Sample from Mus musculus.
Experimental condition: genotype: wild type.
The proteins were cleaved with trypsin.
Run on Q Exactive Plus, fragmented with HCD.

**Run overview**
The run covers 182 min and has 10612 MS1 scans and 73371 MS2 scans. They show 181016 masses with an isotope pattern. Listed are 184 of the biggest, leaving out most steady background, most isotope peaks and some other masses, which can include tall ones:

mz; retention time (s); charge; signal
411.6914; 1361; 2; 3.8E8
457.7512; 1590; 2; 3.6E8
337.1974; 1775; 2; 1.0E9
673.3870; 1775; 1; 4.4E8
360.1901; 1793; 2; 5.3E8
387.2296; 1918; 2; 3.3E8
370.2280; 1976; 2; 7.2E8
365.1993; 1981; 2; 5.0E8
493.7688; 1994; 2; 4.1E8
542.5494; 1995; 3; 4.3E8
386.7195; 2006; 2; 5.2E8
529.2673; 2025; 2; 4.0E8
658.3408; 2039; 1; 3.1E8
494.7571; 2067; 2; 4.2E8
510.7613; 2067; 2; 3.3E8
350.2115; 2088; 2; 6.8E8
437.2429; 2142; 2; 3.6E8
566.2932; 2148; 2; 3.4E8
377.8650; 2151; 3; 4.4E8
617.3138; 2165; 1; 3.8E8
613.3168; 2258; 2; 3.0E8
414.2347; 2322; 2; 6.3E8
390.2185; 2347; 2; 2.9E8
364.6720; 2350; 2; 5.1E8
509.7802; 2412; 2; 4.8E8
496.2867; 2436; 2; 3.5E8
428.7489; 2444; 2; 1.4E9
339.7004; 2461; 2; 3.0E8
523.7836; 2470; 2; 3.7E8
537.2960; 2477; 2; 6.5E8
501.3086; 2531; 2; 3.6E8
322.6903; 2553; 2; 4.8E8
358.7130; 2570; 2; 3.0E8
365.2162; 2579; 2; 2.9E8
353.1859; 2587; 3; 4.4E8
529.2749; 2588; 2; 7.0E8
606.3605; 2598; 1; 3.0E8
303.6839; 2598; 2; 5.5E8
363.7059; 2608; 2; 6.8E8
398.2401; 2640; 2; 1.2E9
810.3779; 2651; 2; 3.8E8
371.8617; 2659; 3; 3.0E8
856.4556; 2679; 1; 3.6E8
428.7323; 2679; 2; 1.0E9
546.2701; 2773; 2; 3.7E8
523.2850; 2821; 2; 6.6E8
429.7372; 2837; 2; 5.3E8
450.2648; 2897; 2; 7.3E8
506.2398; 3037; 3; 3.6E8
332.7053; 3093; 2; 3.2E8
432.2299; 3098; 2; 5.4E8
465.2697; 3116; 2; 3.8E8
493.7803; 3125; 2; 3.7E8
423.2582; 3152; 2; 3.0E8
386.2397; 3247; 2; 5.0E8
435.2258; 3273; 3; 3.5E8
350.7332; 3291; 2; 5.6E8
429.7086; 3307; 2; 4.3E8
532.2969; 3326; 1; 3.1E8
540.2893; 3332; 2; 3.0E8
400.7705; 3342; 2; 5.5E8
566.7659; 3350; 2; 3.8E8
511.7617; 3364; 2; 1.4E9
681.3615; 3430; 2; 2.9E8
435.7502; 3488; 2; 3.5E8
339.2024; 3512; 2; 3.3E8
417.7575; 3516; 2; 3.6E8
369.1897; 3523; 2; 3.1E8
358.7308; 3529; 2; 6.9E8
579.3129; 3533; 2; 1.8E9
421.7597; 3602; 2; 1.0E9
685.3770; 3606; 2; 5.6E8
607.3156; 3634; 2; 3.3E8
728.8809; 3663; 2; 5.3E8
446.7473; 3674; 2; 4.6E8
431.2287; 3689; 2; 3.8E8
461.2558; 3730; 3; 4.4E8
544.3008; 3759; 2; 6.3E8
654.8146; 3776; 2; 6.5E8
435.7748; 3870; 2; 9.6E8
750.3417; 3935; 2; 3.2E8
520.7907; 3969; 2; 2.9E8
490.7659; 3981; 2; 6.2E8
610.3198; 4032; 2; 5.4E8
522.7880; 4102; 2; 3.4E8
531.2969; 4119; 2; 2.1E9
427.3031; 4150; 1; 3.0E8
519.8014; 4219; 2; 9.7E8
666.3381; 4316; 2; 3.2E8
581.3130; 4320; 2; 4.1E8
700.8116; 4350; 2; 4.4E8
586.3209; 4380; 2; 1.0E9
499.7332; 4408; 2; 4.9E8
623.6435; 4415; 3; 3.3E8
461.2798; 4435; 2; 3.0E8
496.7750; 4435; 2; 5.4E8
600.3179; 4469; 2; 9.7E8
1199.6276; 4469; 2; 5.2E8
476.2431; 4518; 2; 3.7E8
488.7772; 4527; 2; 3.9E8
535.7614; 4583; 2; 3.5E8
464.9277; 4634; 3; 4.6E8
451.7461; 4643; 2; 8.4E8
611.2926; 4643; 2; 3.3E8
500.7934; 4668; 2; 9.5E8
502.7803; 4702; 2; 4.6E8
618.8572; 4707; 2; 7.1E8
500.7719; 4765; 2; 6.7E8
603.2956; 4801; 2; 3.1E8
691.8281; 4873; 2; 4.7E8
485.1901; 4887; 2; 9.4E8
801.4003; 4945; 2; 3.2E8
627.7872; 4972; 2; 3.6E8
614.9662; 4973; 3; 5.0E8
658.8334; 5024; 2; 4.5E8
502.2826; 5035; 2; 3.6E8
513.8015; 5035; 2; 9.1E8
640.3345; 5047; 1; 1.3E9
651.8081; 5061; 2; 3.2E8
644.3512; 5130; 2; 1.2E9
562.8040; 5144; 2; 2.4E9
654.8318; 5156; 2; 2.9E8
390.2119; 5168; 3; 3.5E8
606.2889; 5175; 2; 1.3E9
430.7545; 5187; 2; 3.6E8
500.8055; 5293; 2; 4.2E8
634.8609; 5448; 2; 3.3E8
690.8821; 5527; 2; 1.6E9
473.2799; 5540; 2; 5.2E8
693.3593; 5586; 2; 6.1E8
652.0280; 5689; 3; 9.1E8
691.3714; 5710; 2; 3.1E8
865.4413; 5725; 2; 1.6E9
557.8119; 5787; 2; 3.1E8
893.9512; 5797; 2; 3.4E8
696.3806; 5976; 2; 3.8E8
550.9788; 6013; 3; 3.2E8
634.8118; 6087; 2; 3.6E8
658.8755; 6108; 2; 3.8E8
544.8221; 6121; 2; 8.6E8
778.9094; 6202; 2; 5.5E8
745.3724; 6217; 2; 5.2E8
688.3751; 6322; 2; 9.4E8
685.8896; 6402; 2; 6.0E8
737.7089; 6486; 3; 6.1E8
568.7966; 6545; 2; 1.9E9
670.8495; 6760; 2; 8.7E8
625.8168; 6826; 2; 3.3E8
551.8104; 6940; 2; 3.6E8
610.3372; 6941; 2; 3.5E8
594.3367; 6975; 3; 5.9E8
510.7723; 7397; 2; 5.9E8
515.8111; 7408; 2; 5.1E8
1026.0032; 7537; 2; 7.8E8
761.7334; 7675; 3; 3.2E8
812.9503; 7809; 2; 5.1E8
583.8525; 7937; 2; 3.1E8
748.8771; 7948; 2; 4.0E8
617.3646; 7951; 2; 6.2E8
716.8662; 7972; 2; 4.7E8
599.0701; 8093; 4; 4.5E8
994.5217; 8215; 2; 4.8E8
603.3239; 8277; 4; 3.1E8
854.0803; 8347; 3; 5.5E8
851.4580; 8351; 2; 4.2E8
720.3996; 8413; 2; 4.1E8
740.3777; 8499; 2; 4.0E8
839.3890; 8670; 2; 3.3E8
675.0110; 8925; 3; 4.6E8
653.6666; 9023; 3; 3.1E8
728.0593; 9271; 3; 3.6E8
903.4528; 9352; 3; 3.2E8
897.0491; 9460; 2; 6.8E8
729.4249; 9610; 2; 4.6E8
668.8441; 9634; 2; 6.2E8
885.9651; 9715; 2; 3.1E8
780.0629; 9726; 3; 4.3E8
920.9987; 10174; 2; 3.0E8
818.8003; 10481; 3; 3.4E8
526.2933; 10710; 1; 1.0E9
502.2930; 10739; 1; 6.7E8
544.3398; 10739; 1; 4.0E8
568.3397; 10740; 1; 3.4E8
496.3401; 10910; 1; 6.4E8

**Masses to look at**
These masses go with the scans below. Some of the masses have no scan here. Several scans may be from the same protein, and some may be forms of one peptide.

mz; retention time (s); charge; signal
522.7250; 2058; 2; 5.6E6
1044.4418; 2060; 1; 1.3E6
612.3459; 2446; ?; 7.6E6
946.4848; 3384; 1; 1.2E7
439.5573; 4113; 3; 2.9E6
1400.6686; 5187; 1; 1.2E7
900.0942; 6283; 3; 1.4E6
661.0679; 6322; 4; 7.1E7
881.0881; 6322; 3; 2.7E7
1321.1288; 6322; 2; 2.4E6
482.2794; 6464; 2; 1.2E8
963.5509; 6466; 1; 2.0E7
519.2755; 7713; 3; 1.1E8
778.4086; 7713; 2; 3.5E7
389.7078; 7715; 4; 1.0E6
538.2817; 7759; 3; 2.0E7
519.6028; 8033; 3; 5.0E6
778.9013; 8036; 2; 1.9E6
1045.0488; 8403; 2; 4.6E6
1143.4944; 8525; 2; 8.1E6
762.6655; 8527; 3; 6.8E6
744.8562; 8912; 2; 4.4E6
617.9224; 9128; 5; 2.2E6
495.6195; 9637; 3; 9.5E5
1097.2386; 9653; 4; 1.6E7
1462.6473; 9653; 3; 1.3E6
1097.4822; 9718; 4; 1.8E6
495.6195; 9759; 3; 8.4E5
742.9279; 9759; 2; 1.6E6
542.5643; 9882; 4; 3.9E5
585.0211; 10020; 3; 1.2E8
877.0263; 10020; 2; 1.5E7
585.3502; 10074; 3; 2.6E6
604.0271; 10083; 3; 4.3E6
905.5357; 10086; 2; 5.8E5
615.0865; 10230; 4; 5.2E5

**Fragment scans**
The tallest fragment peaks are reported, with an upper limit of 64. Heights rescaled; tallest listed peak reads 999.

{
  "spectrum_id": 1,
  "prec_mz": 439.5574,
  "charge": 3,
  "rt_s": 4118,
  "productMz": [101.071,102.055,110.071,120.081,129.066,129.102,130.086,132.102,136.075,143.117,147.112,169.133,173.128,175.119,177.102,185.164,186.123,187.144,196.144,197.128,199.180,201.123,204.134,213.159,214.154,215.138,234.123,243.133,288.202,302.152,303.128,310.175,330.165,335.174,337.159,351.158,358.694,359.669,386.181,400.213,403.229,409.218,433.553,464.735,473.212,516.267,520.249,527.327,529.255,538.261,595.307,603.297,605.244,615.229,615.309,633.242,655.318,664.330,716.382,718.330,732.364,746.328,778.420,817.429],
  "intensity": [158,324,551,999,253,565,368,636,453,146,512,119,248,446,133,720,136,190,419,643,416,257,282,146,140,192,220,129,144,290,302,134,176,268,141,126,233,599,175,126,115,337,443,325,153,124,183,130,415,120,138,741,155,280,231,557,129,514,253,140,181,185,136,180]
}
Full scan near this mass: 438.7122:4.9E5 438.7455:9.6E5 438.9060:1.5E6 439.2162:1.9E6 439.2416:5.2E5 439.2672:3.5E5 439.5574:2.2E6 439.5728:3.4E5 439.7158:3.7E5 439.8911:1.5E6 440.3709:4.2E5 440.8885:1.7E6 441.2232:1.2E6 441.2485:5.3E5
Annotated peaks: 175.12 -> y1, 516.27 -> y3, 603.30 -> y4, 302.15 -> y4^2+, 716.38 -> y5, 358.69 -> y5^2+, 817.43 -> y6, 409.22 -> y6^2+, 538.26 -> y8^2+, 400.21 -> y6-H2O^2+, 464.74 -> y7-H2O^2+, 529.26 -> y8-H2O^2+, 101.07 -> a1, 214.15 -> a2, 433.55 -> parent-H2O^3+, 102.06 -> Imm-E, 110.07 -> Imm-H, 120.08 -> Imm-F
Best hit: QIEETLSH[+57.0215]FR (0.75) / something unlisted (0.25)

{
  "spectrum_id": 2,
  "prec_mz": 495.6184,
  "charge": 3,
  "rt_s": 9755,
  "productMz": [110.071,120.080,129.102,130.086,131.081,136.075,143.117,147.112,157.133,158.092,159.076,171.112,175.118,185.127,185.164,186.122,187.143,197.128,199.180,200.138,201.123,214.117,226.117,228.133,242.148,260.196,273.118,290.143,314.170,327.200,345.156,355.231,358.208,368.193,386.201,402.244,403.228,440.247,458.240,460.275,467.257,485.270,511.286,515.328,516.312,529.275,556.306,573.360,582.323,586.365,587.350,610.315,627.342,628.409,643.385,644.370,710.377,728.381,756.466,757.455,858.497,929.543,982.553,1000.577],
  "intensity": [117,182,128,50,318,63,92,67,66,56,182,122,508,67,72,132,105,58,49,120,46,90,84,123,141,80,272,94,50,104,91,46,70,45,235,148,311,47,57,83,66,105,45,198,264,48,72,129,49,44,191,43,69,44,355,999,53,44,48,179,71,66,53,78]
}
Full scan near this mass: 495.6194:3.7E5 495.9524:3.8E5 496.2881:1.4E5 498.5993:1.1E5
Annotated peaks: 175.12 -> y1, 290.14 -> y2, 403.23 -> y3, 516.31 -> y4, 587.35 -> y5, 644.37 -> y6, 757.46 -> y7, 858.50 -> y8, 929.54 -> y9, 1000.58 -> y10, 159.08 -> b2, 273.12 -> b3, 386.20 -> b4, 485.27 -> b5, 556.31 -> b6, 627.34 -> b7, 158.09 -> y1-NH3, 368.19 -> b4-H2O, 467.26 -> b5-H2O, 610.32 -> b7-NH3, 710.38 -> b8-H2O, 131.08 -> a2, 358.21 -> a4, 143.12 -> internal VA-CO, 157.13 -> internal AI-CO, 171.11 -> internal VA, 185.13 -> internal AI, 200.14 -> internal NL-CO, 228.13 -> internal NL, 242.15 -> internal VAA, 327.20 -> internal NLV, 355.23 -> internal LVAA
Best hit: SANLVAATLGAILN[+0.9840]R (0.99)

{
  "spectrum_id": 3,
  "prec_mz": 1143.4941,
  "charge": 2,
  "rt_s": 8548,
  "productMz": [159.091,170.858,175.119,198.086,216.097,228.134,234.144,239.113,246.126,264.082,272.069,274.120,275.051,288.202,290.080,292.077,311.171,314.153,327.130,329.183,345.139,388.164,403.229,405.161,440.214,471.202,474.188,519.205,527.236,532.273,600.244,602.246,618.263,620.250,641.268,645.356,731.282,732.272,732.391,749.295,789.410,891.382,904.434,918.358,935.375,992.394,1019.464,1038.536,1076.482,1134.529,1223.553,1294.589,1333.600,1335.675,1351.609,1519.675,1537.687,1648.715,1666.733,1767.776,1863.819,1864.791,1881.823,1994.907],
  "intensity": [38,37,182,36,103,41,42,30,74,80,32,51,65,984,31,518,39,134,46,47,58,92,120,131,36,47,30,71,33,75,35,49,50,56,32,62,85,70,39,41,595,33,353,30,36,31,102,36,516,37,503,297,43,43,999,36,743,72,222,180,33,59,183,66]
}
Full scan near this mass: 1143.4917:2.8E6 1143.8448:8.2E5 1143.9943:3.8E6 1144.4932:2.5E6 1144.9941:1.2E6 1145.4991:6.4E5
Annotated peaks: 175.12 -> y1, 288.20 -> y2, 403.23 -> y3, 532.27 -> y4, 645.36 -> y5, 732.39 -> y6, 789.41 -> y7, 904.43 -> y8, 1019.46 -> y9, 1076.48 -> y10, 1223.55 -> y11, 1294.59 -> y12, 1351.61 -> y13, 1537.69 -> y14, 1666.73 -> y15, 1767.78 -> y16, 1881.82 -> y17, 1994.91 -> y18, 292.08 -> b2, 405.16 -> b3, 519.21 -> b4, 620.25 -> b5, 749.30 -> b6, 935.38 -> b7, 992.39 -> b8, 1333.60 -> y13-H2O, 1519.68 -> y14-H2O, 1648.72 -> y15-H2O, 1863.82 -> y17-H2O, 1864.79 -> y17-NH3, 602.25 -> b5-H2O, 731.28 -> b6-H2O, 732.27 -> b6-NH3, 264.08 -> a2, 198.09 -> internal NT-H2O, 216.10 -> internal NT, 228.13 -> internal IN, 246.13 -> internal C[+57.0215]I-CO, 274.12 -> internal C[+57.0215]I, 311.17 -> internal INT-H2O, 327.13 -> internal NTE-H2O, 329.18 -> internal INT, 345.14 -> internal NTE, 388.16 -> internal C[+57.0215]IN, 159.09 -> Imm-W
Best hit: MC[+57.0215]INTEWGAFGDDGSLEDIR (0.99)

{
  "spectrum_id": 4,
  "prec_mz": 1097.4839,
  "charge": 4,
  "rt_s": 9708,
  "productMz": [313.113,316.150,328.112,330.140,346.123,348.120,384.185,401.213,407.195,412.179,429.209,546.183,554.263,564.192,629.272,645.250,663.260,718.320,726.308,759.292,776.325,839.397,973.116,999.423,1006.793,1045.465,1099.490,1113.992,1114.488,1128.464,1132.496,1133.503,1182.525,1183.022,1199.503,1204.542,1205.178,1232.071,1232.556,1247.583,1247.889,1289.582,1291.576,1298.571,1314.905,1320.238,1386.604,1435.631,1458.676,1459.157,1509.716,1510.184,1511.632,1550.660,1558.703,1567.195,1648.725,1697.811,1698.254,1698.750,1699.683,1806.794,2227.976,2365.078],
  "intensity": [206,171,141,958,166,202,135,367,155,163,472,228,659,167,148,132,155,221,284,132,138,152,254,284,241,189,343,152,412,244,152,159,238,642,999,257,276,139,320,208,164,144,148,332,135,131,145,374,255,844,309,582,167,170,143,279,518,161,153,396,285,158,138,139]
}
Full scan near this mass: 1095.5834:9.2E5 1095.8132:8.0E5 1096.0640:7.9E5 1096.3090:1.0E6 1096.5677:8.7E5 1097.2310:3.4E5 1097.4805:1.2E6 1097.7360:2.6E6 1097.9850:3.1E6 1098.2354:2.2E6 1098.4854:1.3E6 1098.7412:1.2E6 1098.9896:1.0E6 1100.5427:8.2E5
Annotated peaks: 407.20 -> y3, 554.26 -> y4, 726.31 -> y6, 839.40 -> y7, 999.42 -> y8, 1128.46 -> y9, 1199.50 -> y10, 1298.57 -> y11, 1435.63 -> y12, 718.32 -> y12^2+, 1550.66 -> y13, 2227.98 -> y20, 1114.49 -> y20^2+, 1183.02 -> y21^2+, 1232.56 -> y22^2+, 1459.16 -> y26^2+, 973.12 -> y26^3+, 1006.79 -> y27^3+, 1567.20 -> y28^2+, 1648.73 -> y29^2+, 1099.49 -> y29^3+, 1698.25 -> y30^2+, 1132.50 -> y30^3+, 1204.54 -> y32^3+, 1320.24 -> y35^3+, 330.14 -> b3, 429.21 -> b4, 776.33 -> b7, 1558.70 -> y28-NH3^2+, 313.11 -> b3-NH3, 412.18 -> b4-NH3, 629.27 -> b6-H2O, 759.29 -> b7-NH3, 401.21 -> a4, 316.15 -> internal SEV, 328.11 -> internal ESE-H2O, 346.12 -> internal ESE, 348.12 -> internal SME, 1698.75 -> y30^2+ isotope
Best hit: SQNVSMESEVYDTPENIVHGSGSQ[+0.9840]LFDHVAEC[+57.0215]LGDFMEK (0.55) / SQNVSMESEVYDTPEN[+0.9840]IVHGSGSQLFDHVAEC[+57.0215]LGDFMEK (0.30)

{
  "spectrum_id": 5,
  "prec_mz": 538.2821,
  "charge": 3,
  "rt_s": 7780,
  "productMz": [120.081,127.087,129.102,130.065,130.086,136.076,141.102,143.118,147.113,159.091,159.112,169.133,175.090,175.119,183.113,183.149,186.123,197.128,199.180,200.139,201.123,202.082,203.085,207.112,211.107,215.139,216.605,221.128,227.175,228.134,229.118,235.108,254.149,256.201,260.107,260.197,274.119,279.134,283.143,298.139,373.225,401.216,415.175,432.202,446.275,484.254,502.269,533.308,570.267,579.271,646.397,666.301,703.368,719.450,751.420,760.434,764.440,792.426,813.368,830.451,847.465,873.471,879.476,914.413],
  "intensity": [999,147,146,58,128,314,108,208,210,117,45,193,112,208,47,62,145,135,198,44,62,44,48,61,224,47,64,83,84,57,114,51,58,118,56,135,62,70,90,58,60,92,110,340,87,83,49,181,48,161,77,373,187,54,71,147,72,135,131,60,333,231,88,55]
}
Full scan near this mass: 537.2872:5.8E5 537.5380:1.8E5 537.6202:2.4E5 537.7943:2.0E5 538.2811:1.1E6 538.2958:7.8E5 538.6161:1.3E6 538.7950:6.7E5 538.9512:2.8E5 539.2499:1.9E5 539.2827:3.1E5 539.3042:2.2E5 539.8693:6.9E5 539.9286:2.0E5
Annotated peaks: 175.12 -> y1, 432.20 -> y3, 216.61 -> y3^2+, 579.27 -> y4, 666.30 -> y5, 813.37 -> y6, 914.41 -> y7, 186.12 -> b1, 415.18 -> y3-NH3, 141.10 -> b2-H2O^2+, 254.15 -> internal PVG, 401.22 -> internal PVGF, 502.27 -> internal PVGFT, 120.08 -> Imm-F
Best hit: [+57.0215]-KLPVGFTFSFPC[+57.0215]R (0.60) / K[+57.0215]LPVGFTFSFPC[+57.0215]R (0.20) / something unlisted (0.20)

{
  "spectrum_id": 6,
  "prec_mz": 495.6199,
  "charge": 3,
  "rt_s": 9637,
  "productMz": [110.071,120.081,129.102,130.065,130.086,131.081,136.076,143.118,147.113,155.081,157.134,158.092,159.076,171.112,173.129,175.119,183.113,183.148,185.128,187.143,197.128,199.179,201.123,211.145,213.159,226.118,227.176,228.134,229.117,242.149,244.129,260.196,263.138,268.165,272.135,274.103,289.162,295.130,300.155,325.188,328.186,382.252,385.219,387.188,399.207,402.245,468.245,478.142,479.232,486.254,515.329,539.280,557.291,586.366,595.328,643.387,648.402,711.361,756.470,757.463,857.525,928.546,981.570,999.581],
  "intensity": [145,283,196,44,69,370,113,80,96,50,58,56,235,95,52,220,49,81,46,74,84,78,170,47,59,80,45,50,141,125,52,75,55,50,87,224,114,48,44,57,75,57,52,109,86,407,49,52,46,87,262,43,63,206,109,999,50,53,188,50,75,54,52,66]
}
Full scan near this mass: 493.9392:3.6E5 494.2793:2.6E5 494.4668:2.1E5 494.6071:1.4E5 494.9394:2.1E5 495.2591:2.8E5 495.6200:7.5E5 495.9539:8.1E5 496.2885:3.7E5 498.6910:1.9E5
Annotated peaks: 175.12 -> y1, 289.16 -> y2, 402.25 -> y3, 515.33 -> y4, 586.37 -> y5, 643.39 -> y6, 756.47 -> y7, 857.53 -> y8, 159.08 -> b2, 274.10 -> b3, 387.19 -> b4, 486.25 -> b5, 557.29 -> b6, 158.09 -> y1-NH3, 272.14 -> y2-NH3, 385.22 -> y3-NH3, 468.25 -> b5-H2O, 539.28 -> b6-H2O, 711.36 -> b8-H2O, 131.08 -> a2, 143.12 -> internal VA-CO, 157.13 -> internal AI-CO, 171.11 -> internal VA, 185.13 -> internal AI, 199.18 -> internal IL-CO, 201.12 -> internal N[+0.9840]L-CO, 213.16 -> internal LV, 226.12 -> internal AAT-H2O, 227.18 -> internal IL, 228.13 -> internal LN, 229.12 -> internal N[+0.9840]L, 242.15 -> internal VAA, 244.13 -> internal AAT, 300.16 -> internal AN[+0.9840]L, 328.19 -> internal N[+0.9840]LV
Best hit: SAN[+0.9840]LVAATLGAILNR (0.99)

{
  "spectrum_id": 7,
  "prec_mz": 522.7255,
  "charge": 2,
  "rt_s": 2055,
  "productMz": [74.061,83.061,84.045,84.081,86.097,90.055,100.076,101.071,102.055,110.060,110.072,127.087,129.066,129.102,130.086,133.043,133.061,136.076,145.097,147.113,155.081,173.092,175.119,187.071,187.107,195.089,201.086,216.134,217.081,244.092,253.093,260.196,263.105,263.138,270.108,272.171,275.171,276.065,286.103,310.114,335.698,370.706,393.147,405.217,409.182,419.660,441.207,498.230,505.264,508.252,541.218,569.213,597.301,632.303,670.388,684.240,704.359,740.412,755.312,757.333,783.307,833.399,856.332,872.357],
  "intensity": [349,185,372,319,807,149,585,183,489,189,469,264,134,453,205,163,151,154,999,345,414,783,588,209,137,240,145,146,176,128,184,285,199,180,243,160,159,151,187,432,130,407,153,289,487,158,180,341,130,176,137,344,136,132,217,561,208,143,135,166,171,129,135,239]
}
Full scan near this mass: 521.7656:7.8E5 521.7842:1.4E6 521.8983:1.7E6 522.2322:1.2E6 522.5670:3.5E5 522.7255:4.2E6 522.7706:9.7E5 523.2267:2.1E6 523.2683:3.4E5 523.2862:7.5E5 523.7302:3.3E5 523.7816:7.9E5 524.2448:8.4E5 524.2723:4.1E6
Annotated peaks: 90.06 -> y1, 441.21 -> y4, 498.23 -> y5, 597.30 -> y6, 757.33 -> y7, 872.36 -> y8, 173.09 -> b2, 856.33 -> b8, 155.08 -> b2-H2O, 270.11 -> b3-H2O, 419.66 -> b8-H2O^2+, 145.10 -> a2, 310.11 -> internal GHD, 409.18 -> internal VGHD, 74.06 -> Imm-T, 110.07 -> Imm-H, 133.04 -> Imm-C(cam)
Best hit: ATDC[+57.0215]VGHDVA (0.99)

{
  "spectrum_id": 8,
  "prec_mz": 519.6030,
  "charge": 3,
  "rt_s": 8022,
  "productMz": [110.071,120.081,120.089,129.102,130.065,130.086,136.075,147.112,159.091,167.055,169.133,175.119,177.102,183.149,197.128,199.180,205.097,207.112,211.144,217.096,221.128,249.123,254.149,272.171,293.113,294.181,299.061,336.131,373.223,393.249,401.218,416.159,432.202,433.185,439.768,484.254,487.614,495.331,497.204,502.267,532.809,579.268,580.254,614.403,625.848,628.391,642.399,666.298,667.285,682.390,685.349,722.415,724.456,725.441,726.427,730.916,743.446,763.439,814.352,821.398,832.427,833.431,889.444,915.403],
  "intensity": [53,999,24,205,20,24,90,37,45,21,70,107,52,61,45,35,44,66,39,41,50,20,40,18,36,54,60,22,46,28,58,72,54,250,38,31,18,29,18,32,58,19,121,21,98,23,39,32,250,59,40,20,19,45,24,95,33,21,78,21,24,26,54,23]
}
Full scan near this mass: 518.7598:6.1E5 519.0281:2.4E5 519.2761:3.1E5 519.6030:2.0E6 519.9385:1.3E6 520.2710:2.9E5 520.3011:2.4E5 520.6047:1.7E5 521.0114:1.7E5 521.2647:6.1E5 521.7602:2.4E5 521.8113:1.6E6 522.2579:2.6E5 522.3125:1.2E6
Annotated peaks: none
Best hit: no reliable match

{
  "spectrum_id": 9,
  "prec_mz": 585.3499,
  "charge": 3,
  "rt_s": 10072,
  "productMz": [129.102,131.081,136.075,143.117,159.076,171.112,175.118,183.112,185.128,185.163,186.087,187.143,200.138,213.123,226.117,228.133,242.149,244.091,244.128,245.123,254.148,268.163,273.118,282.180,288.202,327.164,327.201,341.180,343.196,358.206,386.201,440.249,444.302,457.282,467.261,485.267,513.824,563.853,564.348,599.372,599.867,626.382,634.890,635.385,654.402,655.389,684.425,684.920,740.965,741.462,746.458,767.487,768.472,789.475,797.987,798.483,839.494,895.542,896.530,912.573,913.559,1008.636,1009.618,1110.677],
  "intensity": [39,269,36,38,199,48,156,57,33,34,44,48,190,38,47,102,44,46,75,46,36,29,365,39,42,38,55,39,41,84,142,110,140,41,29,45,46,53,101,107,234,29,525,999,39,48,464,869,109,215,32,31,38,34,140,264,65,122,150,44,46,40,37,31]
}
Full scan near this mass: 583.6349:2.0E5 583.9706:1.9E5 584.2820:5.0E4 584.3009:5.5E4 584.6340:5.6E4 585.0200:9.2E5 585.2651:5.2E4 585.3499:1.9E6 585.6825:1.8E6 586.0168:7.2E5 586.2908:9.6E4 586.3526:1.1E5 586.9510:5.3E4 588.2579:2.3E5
Compared with scan 2, the neutral mass is about 269.19 Da heavier. The peaks in common include scan 2's b2, b3, b4, b5 and y1. Shifted by that mass: that scan's y6 to 913.56 (y8 here).
Annotated peaks: 175.12 -> y1, 288.20 -> y2, 444.30 -> y3, 913.56 -> y8, 457.28 -> y8^2+, 513.82 -> y9^2+, 564.35 -> y10^2+, 599.87 -> y11^2+, 635.39 -> y12^2+, 684.92 -> y13^2+, 741.46 -> y14^2+, 798.48 -> y15^2+, 159.08 -> b2, 273.12 -> b3, 386.20 -> b4, 485.27 -> b5, 655.39 -> y5-NH3, 768.47 -> y6-NH3, 896.53 -> y8-NH3, 1009.62 -> y9-NH3, 626.38 -> y12-H2O^2+, 789.48 -> y15-H2O^2+, 467.26 -> b5-H2O, 131.08 -> a2, 245.12 -> a3, 358.21 -> a4, 143.12 -> internal VA-CO, 171.11 -> internal VA, 185.13 -> internal AI, 186.09 -> internal AN, 200.14 -> internal NL-CO, 226.12 -> internal AAT-H2O, 228.13 -> internal NL, 242.15 -> internal VAA, 244.13 -> internal AAT, 327.20 -> internal NLV, 343.20 -> internal VAAT
Best hit: SANLVAATLGAILN[+0.9840]RLR (0.98)

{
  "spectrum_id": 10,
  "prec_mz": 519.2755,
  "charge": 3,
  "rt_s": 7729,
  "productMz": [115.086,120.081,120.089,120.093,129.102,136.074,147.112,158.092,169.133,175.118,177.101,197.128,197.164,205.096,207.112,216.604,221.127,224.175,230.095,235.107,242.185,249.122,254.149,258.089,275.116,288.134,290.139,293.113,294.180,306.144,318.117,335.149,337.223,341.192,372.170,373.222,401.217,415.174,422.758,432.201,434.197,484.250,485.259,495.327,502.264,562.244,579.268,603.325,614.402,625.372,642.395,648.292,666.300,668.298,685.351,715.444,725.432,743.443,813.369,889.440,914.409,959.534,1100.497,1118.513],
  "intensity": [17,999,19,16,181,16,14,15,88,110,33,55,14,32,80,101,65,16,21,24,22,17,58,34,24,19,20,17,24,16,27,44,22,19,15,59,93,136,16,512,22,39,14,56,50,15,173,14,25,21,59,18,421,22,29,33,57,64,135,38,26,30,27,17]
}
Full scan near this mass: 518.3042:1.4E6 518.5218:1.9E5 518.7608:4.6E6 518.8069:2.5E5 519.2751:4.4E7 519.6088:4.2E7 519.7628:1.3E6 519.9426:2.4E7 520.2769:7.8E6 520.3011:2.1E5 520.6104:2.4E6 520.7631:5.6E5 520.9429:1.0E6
Annotated peaks: 175.12 -> y1, 335.15 -> y2, 432.20 -> y3, 216.60 -> y3^2+, 579.27 -> y4, 290.14 -> y4^2+, 666.30 -> y5, 813.37 -> y6, 914.41 -> y7, 1118.51 -> y9, 242.19 -> b2, 495.33 -> b5, 642.40 -> b6, 743.44 -> b7, 158.09 -> y1-NH3, 415.17 -> y3-NH3, 562.24 -> y4-NH3, 648.29 -> y5-H2O, 1100.50 -> y9-H2O, 224.18 -> b2-H2O, 625.37 -> b6-NH3, 725.43 -> b7-H2O, 959.53 -> b9-H2O, 614.40 -> a6, 715.44 -> a7, 169.13 -> internal PV-CO, 177.10 -> internal GF-CO, 197.13 -> internal PV, 205.10 -> internal GF, 207.11 -> internal FS-CO, 221.13 -> internal FT-CO, 230.10 -> internal PC[+57.0215]-CO, 235.11 -> internal FS, 249.12 -> internal FT, 254.15 -> internal PVG, 258.09 -> internal PC[+57.0215], 288.13 -> internal GFT-H2O, 306.14 -> internal GFT, 401.22 -> internal PVGF, 502.26 -> internal PVGFT, 120.08 -> Imm-F
Best hit: KLPVGFTFSFPC[+57.0215]R (0.99)

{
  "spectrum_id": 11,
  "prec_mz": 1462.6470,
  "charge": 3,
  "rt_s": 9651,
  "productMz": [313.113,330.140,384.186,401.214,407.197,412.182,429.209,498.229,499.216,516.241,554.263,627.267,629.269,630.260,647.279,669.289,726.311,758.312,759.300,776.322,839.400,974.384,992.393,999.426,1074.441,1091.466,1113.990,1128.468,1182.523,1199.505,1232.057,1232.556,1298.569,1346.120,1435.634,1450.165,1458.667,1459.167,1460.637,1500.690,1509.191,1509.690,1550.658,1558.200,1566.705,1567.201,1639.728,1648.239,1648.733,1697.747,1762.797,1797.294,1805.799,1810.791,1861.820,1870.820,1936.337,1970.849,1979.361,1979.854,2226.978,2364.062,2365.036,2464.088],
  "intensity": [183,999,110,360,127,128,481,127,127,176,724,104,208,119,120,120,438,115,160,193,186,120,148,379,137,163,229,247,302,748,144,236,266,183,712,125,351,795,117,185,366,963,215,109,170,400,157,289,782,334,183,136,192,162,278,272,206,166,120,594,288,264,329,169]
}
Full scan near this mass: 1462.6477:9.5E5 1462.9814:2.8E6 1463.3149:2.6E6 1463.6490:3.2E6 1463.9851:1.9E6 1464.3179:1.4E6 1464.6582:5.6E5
Annotated peaks: 407.20 -> y3, 554.26 -> y4, 669.29 -> y5, 726.31 -> y6, 839.40 -> y7, 999.43 -> y8, 1128.47 -> y9, 1199.51 -> y10, 1298.57 -> y11, 1435.63 -> y12, 1550.66 -> y13, 2226.98 -> y20, 1113.99 -> y20^2+, 1182.52 -> y21^2+, 1232.06 -> y22^2+, 1458.67 -> y26^2+, 1509.19 -> y27^2+, 1566.71 -> y28^2+, 1648.24 -> y29^2+, 1805.80 -> y32^2+, 1979.36 -> y35^2+, 330.14 -> b3, 429.21 -> b4, 516.24 -> b5, 647.28 -> b6, 776.32 -> b7, 992.39 -> b9, 1091.47 -> b10, 1450.17 -> y26-NH3^2+, 1558.20 -> y28-NH3^2+, 1639.73 -> y29-NH3^2+, 1797.29 -> y32-NH3^2+, 1861.82 -> y33-NH3^2+, 1970.85 -> y35-NH3^2+, 313.11 -> b3-NH3, 412.18 -> b4-NH3, 498.23 -> b5-H2O, 499.22 -> b5-NH3, 629.27 -> b6-H2O, 630.26 -> b6-NH3, 758.31 -> b7-H2O, 759.30 -> b7-NH3, 974.38 -> b9-H2O, 1074.44 -> b10-NH3, 401.21 -> a4, 1232.56 -> y22^2+ isotope, 1459.17 -> y26^2+ isotope, 1509.69 -> y27^2+ isotope, 1567.20 -> y28^2+ isotope, 1648.73 -> y29^2+ isotope
Best hit: SQNVSMESEVYDTPENIVHGSGSQLFDHVAEC[+57.0215]LGDFMEK (0.99)

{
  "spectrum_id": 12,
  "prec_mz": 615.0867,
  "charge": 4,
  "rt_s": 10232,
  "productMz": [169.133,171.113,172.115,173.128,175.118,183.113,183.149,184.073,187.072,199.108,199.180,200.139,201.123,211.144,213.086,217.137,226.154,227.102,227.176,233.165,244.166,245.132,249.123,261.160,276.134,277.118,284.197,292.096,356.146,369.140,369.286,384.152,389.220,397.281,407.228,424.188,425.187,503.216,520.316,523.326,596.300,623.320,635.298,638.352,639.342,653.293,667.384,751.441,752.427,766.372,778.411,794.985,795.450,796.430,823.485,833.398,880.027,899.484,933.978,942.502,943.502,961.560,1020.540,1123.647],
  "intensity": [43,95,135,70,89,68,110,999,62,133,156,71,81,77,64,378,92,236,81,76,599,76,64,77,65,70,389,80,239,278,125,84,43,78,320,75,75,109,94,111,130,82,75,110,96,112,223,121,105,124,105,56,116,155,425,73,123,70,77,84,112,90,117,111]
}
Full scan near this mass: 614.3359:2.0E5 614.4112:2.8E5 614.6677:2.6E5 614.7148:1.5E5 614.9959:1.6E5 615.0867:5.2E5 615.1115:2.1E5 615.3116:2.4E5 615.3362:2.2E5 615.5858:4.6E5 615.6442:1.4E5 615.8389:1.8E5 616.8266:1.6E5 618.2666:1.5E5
Annotated peaks: 523.33 -> y4, 638.35 -> y5, 751.44 -> y6, 794.99 -> y13^2+, 823.49 -> y14^2+, 880.03 -> y15^2+, 961.56 -> y16^2+, 245.13 -> b2, 217.14 -> a2
Best hit: MISGM[+15.9949]YLGEIVRNILIDFTKK (0.85) / something unlisted (0.15)

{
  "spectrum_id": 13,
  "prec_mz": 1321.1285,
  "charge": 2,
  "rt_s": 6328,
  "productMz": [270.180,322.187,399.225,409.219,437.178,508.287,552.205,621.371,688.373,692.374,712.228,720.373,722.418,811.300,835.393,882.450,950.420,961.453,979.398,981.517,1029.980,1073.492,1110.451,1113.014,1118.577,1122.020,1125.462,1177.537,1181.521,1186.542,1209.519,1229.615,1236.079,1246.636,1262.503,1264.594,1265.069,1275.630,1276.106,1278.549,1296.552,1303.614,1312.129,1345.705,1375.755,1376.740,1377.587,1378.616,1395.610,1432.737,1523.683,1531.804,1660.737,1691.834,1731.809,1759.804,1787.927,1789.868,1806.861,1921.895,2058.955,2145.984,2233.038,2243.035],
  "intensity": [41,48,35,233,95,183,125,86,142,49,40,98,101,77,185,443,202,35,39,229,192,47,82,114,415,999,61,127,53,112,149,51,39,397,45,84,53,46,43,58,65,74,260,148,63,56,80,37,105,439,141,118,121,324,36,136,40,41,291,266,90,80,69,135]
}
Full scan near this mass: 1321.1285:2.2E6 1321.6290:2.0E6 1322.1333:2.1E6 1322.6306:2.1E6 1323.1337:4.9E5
Annotated peaks: 322.19 -> y2, 409.22 -> y3, 508.29 -> y4, 621.37 -> y5, 722.42 -> y6, 882.45 -> y7, 981.52 -> y8, 1118.58 -> y9, 1246.64 -> y10, 1345.71 -> y11, 1432.74 -> y12, 1531.80 -> y13, 1691.83 -> y14, 1806.86 -> y15, 1921.90 -> y16, 961.45 -> y16^2+, 2058.96 -> y17, 1029.98 -> y17^2+, 2145.98 -> y18, 1073.49 -> y18^2+, 2243.04 -> y19, 1122.02 -> y19^2+, 1186.54 -> y20^2+, 1236.08 -> y21^2+, 1264.59 -> y22^2+, 270.18 -> b3, 399.23 -> b4, 720.37 -> b7, 835.39 -> b8, 950.42 -> b9, 1110.45 -> b10, 1209.52 -> b11, 1296.55 -> b12, 1395.61 -> b13, 1523.68 -> b14, 1660.74 -> b15, 1759.80 -> b16, 2233.04 -> b20, 1229.62 -> y10-NH3, 1113.01 -> y19-H2O^2+, 1177.54 -> y20-H2O^2+, 1278.55 -> b12-H2O, 692.37 -> a7, 1181.52 -> a11, 1731.81 -> a16, 1312.13 -> parent-H2O^2+, 437.18 -> internal PSHD, 552.21 -> internal PSHDD
Best hit: LGVEPSHDDC[+57.0215]VSVQHVC[+57.0215]TIVSFR (0.99)

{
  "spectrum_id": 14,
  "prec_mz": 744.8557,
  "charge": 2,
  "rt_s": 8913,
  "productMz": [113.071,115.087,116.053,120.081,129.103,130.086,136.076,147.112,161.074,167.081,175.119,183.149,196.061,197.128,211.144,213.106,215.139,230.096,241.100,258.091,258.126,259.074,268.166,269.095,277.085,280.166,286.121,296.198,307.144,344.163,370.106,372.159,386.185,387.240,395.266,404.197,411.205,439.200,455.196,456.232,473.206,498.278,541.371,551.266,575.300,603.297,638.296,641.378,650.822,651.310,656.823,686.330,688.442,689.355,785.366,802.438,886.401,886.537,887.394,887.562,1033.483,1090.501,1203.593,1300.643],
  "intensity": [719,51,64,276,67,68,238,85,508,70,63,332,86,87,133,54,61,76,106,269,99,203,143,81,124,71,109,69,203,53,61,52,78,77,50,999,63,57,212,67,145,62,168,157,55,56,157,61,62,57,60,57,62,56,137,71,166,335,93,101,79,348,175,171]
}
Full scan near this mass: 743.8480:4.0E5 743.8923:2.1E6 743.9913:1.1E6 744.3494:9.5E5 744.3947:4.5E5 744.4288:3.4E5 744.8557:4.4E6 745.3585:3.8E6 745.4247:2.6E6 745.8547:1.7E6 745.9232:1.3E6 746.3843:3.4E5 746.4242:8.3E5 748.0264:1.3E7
Annotated peaks: 147.11 -> y1, 307.14 -> y2, 404.20 -> y3, 551.27 -> y4, 638.30 -> y5, 785.37 -> y6, 886.40 -> y7, 1033.48 -> y8, 1090.50 -> y9, 1203.59 -> y10, 1300.64 -> y11, 650.82 -> y11^2+, 286.12 -> b2, 456.23 -> b4, 603.30 -> b5, 129.10 -> y1-H2O, 130.09 -> y1-NH3, 386.19 -> y3-H2O, 686.33 -> b6-H2O, 161.07 -> a1, 258.13 -> a2, 575.30 -> a5, 183.15 -> internal PL-CO, 211.14 -> internal PL, 230.10 -> internal PC[+57.0215]-CO, 258.09 -> internal PC[+57.0215], 268.17 -> internal PLG, 120.08 -> Imm-F
Best hit: [+57.0215]-MPLGFTFSFPC[+57.0215]K (0.80) / M[+57.0215]PLGFTFSFPC[+57.0215]K (0.10)

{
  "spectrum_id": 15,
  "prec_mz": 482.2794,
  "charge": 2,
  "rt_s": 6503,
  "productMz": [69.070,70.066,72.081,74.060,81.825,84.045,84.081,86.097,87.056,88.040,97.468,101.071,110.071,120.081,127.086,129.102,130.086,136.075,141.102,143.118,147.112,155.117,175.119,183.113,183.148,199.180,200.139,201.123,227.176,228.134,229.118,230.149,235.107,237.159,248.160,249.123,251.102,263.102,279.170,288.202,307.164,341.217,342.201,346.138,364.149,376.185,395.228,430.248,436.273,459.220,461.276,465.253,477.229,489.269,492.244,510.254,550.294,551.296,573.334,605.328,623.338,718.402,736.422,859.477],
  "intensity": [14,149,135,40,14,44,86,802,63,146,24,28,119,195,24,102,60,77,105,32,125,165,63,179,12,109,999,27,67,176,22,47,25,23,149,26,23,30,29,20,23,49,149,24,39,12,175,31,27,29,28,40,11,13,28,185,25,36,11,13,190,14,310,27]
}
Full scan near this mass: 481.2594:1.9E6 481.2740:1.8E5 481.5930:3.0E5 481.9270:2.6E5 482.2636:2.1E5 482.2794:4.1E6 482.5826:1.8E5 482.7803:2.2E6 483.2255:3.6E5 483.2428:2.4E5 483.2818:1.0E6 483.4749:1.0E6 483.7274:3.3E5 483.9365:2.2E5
Annotated peaks: 147.11 -> y1, 248.16 -> y2, 395.23 -> y3, 510.25 -> y4, 623.34 -> y5, 736.42 -> y6, 228.13 -> b2, 341.22 -> b3, 129.10 -> y1-H2O, 130.09 -> y1-NH3, 230.15 -> y2-H2O, 492.24 -> y4-H2O, 605.33 -> y5-H2O, 87.06 -> a1, 200.14 -> a2, 199.18 -> internal IL-CO, 201.12 -> internal ID-CO, 227.18 -> internal IL, 229.12 -> internal ID, 235.11 -> internal DF-CO, 249.12 -> internal FT, 263.10 -> internal DF, 342.20 -> internal LID, 346.14 -> internal DFT-H2O, 364.15 -> internal DFT, 376.19 -> internal IDF, 489.27 -> internal LIDF, 74.06 -> Imm-T, 84.08 -> Imm-K-NH3, 86.10 -> Imm-L/I, 88.04 -> Imm-D, 120.08 -> Imm-F
Best hit: NILIDFTK (0.99)

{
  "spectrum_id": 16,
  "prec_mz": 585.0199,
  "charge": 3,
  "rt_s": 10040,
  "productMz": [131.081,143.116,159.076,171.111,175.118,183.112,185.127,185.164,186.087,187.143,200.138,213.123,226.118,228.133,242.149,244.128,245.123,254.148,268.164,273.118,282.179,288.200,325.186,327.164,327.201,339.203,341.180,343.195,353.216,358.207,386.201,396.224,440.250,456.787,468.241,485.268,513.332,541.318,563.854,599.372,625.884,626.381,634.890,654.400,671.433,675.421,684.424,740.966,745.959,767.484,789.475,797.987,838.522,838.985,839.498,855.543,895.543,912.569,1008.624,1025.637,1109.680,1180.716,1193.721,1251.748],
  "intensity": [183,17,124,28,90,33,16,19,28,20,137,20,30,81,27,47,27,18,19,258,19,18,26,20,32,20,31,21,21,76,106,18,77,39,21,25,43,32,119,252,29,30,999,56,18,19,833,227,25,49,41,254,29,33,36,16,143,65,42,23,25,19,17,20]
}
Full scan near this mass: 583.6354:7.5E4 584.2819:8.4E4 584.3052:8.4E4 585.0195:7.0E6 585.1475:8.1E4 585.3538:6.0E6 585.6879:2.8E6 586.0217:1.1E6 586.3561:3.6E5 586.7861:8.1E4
Relative to scan 9, this peptide measures about 0.99 Da lighter. Recurring here: scan 9's b2, b3, b4, b5, y1 and y2. Moved by the same mass, divided by the ion's charge: scan 9's y8 to 912.57, y8^2+ to 456.79, y9^2+ to 513.33, y10^2+ to 563.85, y11^2+ to 599.37.
Annotated peaks: 175.12 -> y1, 288.20 -> y2, 671.43 -> y5, 855.54 -> y7, 912.57 -> y8, 456.79 -> y8^2+, 513.33 -> y9^2+, 563.85 -> y10^2+, 599.37 -> y11^2+, 634.89 -> y12^2+, 684.42 -> y13^2+, 740.97 -> y14^2+, 797.99 -> y15^2+, 159.08 -> b2, 273.12 -> b3, 386.20 -> b4, 485.27 -> b5, 541.32 -> y4-NH3, 654.40 -> y5-NH3, 767.48 -> y6-NH3, 838.52 -> y7-NH3, 895.54 -> y8-NH3, 1008.62 -> y9-NH3, 1109.68 -> y10-NH3, 1180.72 -> y11-NH3, 1251.75 -> y12-NH3, 625.88 -> y12-H2O^2+, 626.38 -> y12-NH3^2+, 675.42 -> y13-H2O^2+, 789.48 -> y15-NH3^2+, 468.24 -> b5-NH3, 131.08 -> a2, 245.12 -> a3, 358.21 -> a4, 143.12 -> internal VA-CO, 171.11 -> internal VA, 185.13 -> internal AI, 186.09 -> internal AN, 200.14 -> internal NL-CO, 226.12 -> internal AAT-H2O, 228.13 -> internal NL, 242.15 -> internal VAA, 244.13 -> internal AAT, 327.20 -> internal NLV, 343.20 -> internal VAAT
Best hit: SANLVAATLGAILNRLR (0.99)

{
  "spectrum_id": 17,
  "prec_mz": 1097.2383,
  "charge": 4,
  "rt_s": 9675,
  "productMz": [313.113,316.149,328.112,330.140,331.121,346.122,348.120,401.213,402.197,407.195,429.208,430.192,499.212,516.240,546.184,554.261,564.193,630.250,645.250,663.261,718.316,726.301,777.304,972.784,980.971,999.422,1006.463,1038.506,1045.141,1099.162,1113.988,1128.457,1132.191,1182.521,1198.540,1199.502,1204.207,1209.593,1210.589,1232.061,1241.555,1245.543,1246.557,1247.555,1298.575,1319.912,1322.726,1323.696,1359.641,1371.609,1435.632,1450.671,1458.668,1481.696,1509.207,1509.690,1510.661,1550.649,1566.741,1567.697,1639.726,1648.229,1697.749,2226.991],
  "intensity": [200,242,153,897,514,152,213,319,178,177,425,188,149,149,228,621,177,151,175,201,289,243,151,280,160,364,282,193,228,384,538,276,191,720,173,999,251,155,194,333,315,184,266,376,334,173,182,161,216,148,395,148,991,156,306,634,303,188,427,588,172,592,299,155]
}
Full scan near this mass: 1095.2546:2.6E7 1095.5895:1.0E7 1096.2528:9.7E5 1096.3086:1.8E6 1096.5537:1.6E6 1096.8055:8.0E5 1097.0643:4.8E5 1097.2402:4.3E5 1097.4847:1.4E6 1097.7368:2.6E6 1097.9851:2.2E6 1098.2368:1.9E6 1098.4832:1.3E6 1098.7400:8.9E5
Same neutral mass as scan 11, in a different charge state and at about the same time. Shared peaks include scan 11's y13, y20, y20^2+, y21^2+, y22^2+, y26^2+, y27^2+ and y29^2+.
Annotated peaks: 407.20 -> y3, 554.26 -> y4, 726.30 -> y6, 999.42 -> y8, 1128.46 -> y9, 1199.50 -> y10, 1298.58 -> y11, 1435.63 -> y12, 718.32 -> y12^2+, 1550.65 -> y13, 1697.75 -> y14, 2226.99 -> y20, 1113.99 -> y20^2+, 1182.52 -> y21^2+, 1232.06 -> y22^2+, 1458.67 -> y26^2+, 972.78 -> y26^3+, 1509.21 -> y27^2+, 1006.46 -> y27^3+, 1648.23 -> y29^2+, 1099.16 -> y29^3+, 1132.19 -> y30^3+, 1204.21 -> y32^3+, 1319.91 -> y35^3+, 330.14 -> b3, 429.21 -> b4, 516.24 -> b5, 1639.73 -> y29-NH3^2+, 313.11 -> b3-NH3, 499.21 -> b5-NH3, 630.25 -> b6-NH3, 401.21 -> a4, 316.15 -> internal SEV, 328.11 -> internal ESE-H2O, 346.12 -> internal ESE, 348.12 -> internal SME
Best hit: SQNVSMESEVYDTPENIVHGSGSQLFDHVAEC[+57.0215]LGDFMEK (0.99)

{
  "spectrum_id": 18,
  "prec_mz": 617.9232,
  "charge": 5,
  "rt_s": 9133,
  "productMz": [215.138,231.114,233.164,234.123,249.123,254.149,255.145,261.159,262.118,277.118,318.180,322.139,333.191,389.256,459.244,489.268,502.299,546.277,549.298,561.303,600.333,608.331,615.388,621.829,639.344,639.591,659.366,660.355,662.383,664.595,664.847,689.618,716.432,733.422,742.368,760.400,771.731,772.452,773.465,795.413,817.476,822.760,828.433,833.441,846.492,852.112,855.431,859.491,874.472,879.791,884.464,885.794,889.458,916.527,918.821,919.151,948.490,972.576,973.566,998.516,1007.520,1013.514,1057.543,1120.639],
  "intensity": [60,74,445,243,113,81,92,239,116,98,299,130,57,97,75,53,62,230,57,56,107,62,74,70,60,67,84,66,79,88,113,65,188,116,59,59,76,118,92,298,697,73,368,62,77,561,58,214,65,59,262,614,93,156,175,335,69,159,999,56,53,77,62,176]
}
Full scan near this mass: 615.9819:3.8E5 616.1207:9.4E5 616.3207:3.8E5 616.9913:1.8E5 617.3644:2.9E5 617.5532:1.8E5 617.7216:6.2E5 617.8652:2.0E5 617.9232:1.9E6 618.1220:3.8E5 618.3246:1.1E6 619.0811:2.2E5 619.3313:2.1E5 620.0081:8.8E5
Annotated peaks: 459.24 -> y3, 546.28 -> y4, 659.37 -> y5, 760.40 -> y6, 889.46 -> y7, 771.73 -> y18^3+, 795.41 -> y19^3+, 828.43 -> y20^3+, 852.11 -> y21^3+, 885.79 -> y22^3+, 918.82 -> y23^3+, 919.15 -> y23^3+ isotope
Best hit: GAAMVTAVAYRLAEQHRQIEETLSHFR with an M+1 precursor (0.90)

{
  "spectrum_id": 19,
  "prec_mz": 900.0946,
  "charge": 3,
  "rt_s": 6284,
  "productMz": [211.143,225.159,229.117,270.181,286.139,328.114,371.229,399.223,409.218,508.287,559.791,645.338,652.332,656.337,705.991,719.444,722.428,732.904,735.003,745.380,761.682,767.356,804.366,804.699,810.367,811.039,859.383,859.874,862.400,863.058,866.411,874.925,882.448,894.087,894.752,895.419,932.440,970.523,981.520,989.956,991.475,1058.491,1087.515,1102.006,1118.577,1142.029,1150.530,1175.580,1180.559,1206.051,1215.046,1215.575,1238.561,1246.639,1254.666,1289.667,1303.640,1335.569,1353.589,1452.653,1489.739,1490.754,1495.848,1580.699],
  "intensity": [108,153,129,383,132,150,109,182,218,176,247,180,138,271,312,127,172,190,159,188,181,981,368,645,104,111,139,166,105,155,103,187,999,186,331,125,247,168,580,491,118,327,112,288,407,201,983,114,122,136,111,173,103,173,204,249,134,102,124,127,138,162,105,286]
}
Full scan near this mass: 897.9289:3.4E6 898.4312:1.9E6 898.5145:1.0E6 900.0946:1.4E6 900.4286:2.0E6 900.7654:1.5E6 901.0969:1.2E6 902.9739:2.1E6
Annotated peaks: none
Best hit: unassigned

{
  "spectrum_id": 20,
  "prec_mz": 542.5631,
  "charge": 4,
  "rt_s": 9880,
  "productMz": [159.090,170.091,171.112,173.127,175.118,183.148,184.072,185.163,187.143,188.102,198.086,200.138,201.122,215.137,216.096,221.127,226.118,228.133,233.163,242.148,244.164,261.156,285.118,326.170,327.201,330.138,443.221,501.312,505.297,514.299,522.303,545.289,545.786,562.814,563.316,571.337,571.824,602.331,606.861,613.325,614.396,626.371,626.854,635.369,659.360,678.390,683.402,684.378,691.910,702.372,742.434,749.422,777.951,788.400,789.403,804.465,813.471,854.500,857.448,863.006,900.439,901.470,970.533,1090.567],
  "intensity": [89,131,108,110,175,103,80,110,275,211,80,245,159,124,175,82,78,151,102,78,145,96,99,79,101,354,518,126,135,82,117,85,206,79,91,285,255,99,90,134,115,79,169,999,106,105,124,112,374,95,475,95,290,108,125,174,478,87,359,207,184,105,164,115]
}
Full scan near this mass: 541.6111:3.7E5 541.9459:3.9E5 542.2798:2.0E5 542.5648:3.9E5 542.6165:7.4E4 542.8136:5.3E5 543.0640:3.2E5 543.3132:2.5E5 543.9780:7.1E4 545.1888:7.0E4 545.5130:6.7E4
Annotated peaks: 261.16 -> y2, 571.34 -> y9^2+, 606.86 -> y10^2+, 635.37 -> y11^2+, 691.91 -> y12^2+, 742.43 -> y13^2+, 777.95 -> y14^2+, 813.47 -> y15^2+, 863.01 -> y16^2+, 216.10 -> b2, 330.14 -> b3, 443.22 -> b4, 613.33 -> b6, 626.37 -> y11-H2O^2+, 626.85 -> y11-NH3^2+, 683.40 -> y12-NH3^2+, 804.47 -> y15-H2O^2+, 854.50 -> y16-NH3^2+, 198.09 -> b2-H2O, 188.10 -> a2, 171.11 -> internal VA, 187.14 -> internal TL-CO, 200.14 -> internal NL-CO, 215.14 -> internal TL, 228.13 -> internal NL, 242.15 -> internal VAA, 327.20 -> internal NLV
Best hit: [+57.0215]-SANLVAATLGAILNRLRDNK (0.75) / something unlisted (0.25)

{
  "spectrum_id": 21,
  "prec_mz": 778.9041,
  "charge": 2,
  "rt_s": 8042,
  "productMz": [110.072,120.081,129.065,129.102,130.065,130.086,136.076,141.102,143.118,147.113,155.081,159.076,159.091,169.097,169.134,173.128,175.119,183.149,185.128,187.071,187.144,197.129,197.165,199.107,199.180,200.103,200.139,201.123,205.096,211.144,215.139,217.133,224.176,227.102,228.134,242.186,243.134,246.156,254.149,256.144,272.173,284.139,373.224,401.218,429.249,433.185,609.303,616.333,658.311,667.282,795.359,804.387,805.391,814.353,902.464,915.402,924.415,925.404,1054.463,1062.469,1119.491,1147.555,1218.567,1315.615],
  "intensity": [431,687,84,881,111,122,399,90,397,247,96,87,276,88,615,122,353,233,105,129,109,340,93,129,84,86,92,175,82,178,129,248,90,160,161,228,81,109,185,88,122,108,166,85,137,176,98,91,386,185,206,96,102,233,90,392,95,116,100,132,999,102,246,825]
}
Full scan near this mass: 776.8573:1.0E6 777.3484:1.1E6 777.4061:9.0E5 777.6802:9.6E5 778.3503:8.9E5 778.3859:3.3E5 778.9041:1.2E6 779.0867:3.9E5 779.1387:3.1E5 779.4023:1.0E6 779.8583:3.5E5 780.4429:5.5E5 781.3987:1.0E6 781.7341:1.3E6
Annotated peaks: none
Best hit: none found

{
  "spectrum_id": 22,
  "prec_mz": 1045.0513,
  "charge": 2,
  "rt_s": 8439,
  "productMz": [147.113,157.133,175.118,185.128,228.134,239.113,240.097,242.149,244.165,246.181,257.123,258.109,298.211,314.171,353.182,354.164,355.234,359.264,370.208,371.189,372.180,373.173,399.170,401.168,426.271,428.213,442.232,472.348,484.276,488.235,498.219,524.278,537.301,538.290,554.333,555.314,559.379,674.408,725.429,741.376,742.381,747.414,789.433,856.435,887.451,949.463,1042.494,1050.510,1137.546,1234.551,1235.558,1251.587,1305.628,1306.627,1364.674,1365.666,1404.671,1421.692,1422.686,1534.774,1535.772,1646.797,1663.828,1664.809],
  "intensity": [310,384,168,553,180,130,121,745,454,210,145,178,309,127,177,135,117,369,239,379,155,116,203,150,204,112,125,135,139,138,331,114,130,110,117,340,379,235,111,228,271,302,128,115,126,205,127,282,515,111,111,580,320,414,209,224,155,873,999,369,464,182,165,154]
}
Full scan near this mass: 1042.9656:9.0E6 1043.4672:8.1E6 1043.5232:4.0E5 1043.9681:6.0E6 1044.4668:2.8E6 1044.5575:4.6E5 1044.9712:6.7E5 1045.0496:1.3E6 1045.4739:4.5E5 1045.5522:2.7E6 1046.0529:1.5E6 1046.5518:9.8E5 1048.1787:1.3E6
Annotated peaks: 147.11 -> y1, 246.18 -> y2, 359.26 -> y3, 472.35 -> y4, 559.38 -> y5, 674.41 -> y6, 789.43 -> y7, 949.46 -> y8, 1050.51 -> y9, 1137.55 -> y10, 1251.59 -> y11, 1364.67 -> y12, 1421.69 -> y13, 1534.77 -> y14, 1663.83 -> y15, 185.13 -> b2, 298.21 -> b3, 426.27 -> b4, 555.31 -> b5, 1234.55 -> y11-NH3, 1404.67 -> y13-NH3, 1646.80 -> y15-NH3, 537.30 -> b5-H2O, 538.29 -> b5-NH3, 157.13 -> a2, 228.13 -> internal LN, 242.15 -> internal LQ, 258.11 -> internal QQ[+0.9840], 355.23 -> internal ILQ, 371.19 -> internal LQQ[+0.9840], 428.21 -> internal QQ[+0.9840]LG, 484.28 -> internal ILQQ[+0.9840], 1235.56 -> y11-NH3 isotope, 1365.67 -> y12 isotope, 1422.69 -> y13 isotope, 1535.77 -> y14 isotope
Best hit: AILQQ[+0.9840]LGLNSTC[+57.0215]DDSILVK (0.98)

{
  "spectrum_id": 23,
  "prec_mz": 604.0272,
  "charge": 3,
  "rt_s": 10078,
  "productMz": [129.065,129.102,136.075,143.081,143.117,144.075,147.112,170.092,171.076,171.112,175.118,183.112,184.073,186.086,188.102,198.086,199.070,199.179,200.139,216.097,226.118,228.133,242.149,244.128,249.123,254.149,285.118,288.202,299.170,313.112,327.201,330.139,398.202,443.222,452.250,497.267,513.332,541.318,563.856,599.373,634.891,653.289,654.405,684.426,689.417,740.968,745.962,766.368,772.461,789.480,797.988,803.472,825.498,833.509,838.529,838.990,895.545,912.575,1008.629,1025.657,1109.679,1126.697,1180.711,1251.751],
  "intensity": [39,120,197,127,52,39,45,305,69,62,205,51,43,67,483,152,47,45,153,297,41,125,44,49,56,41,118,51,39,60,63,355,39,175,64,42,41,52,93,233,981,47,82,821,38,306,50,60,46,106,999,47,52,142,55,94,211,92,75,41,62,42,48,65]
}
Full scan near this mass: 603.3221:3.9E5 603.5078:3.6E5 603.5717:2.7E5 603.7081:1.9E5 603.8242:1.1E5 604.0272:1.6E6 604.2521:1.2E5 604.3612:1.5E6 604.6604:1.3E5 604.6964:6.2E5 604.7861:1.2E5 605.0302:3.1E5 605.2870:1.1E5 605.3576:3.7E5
Against scan 16, this peptide measures about 57.02 Da heavier. Recurring here: that scan's y8, y9^2+, y10^2+, y11^2+, y12^2+, y13^2+, y14^2+ and y15^2+. Shifted by that mass: scan 16's b2 to 216.10, b3 to 330.14, b4 to 443.22.
Annotated peaks: 175.12 -> y1, 288.20 -> y2, 912.58 -> y8, 1025.66 -> y9, 513.33 -> y9^2+, 1126.70 -> y10, 563.86 -> y10^2+, 599.37 -> y11^2+, 634.89 -> y12^2+, 684.43 -> y13^2+, 740.97 -> y14^2+, 797.99 -> y15^2+, 833.51 -> y16^2+, 216.10 -> b2, 330.14 -> b3, 443.22 -> b4, 541.32 -> y4-NH3, 654.41 -> y5-NH3, 838.53 -> y7-NH3, 895.55 -> y8-NH3, 1008.63 -> y9-NH3, 1109.68 -> y10-NH3, 1180.71 -> y11-NH3, 1251.75 -> y12-NH3, 789.48 -> y15-NH3^2+, 198.09 -> b2-H2O, 313.11 -> b3-NH3, 188.10 -> a2, 129.07 -> internal GA, 143.08 -> internal AA, 143.12 -> internal VA-CO, 171.11 -> internal VA, 186.09 -> internal AN, 200.14 -> internal NL-CO, 226.12 -> internal AAT-H2O, 228.13 -> internal NL, 242.15 -> internal VAA, 244.13 -> internal AAT, 299.17 -> internal ANL, 327.20 -> internal NLV
Best hit: [+57.0215]-SANLVAATLGAILNRLR (0.90)

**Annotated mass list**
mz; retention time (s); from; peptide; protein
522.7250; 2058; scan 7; ATDC[+57.0215]VGHDVA; Hk1
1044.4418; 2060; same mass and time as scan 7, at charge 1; ATDC[+57.0215]VGHDVA; Hk1
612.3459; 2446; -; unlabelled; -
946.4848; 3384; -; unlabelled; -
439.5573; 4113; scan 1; QIEETLSH[+57.0215]FR (uncertain); Hk1, if the peptide is right
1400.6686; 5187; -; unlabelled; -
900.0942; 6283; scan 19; unlabelled; -
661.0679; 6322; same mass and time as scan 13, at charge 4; LGVEPSHDDC[+57.0215]VSVQHVC[+57.0215]TIVSFR; Hk1
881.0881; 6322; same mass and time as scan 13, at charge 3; LGVEPSHDDC[+57.0215]VSVQHVC[+57.0215]TIVSFR; Hk1
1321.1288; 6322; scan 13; LGVEPSHDDC[+57.0215]VSVQHVC[+57.0215]TIVSFR; Hk1
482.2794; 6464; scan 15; NILIDFTK; Hk1 (or a close relative)
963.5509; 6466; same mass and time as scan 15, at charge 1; NILIDFTK; Hk1 (or a close relative)
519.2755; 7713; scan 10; KLPVGFTFSFPC[+57.0215]R; Hk1
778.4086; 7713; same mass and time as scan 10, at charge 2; KLPVGFTFSFPC[+57.0215]R; Hk1
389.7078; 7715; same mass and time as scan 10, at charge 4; KLPVGFTFSFPC[+57.0215]R; Hk1
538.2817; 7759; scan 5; [+57.0215]-KLPVGFTFSFPC[+57.0215]R (uncertain); Hk1, if the peptide is right
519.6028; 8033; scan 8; unlabelled; -
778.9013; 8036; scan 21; unlabelled; -
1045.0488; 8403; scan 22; AILQQ[+0.9840]LGLNSTC[+57.0215]DDSILVK; Hk1
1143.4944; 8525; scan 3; MC[+57.0215]INTEWGAFGDDGSLEDIR; Hk1
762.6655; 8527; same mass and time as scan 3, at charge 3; MC[+57.0215]INTEWGAFGDDGSLEDIR; Hk1
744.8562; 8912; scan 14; [+57.0215]-MPLGFTFSFPC[+57.0215]K (site uncertain); Hk1
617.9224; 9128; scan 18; GAAMVTAVAYRLAEQHRQIEETLSHFR with an M+1 precursor; Hk1
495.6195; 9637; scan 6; SAN[+0.9840]LVAATLGAILNR; Hk1
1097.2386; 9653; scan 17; SQNVSMESEVYDTPENIVHGSGSQLFDHVAEC[+57.0215]LGDFMEK; Hk1
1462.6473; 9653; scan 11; SQNVSMESEVYDTPENIVHGSGSQLFDHVAEC[+57.0215]LGDFMEK; Hk1
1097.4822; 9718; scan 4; SQNVSMESEVYDTPENIVHGSGSQ[+0.9840]LFDHVAEC[+57.0215]LGDFMEK (site uncertain); Hk1
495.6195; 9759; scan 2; SANLVAATLGAILN[+0.9840]R; Hk1
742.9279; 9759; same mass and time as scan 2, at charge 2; SANLVAATLGAILN[+0.9840]R; Hk1
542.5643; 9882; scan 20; [+57.0215]-SANLVAATLGAILNRLRDNK (uncertain); Hk1, if the peptide is right
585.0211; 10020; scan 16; SANLVAATLGAILNRLR; Hk1
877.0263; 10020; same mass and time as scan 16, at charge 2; SANLVAATLGAILNRLR; Hk1
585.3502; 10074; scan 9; SANLVAATLGAILN[+0.9840]RLR; Hk1
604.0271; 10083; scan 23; [+57.0215]-SANLVAATLGAILNRLR; Hk1
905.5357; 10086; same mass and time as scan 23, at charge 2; [+57.0215]-SANLVAATLGAILNRLR; Hk1
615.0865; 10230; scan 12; MISGM[+15.9949]YLGEIVRNILIDFTKK; Hk1

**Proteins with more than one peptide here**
- Scans 2, 3, 4, 6, 7, 9, 10, 11, 12, 13, 14, 15, 16, 17, 18, 22 and 23: 12 peptides of Hexokinase-1 (Hk1, P17710). These scans cover residues 158-196, 203-215, 311-330, 415-454, 508-534, 652-663, 681-690, 800-820 and 858-876 of its 974 residues. 1 of the peptides could also come from a close relative. Scans 1, 5 and 20 may belong here too.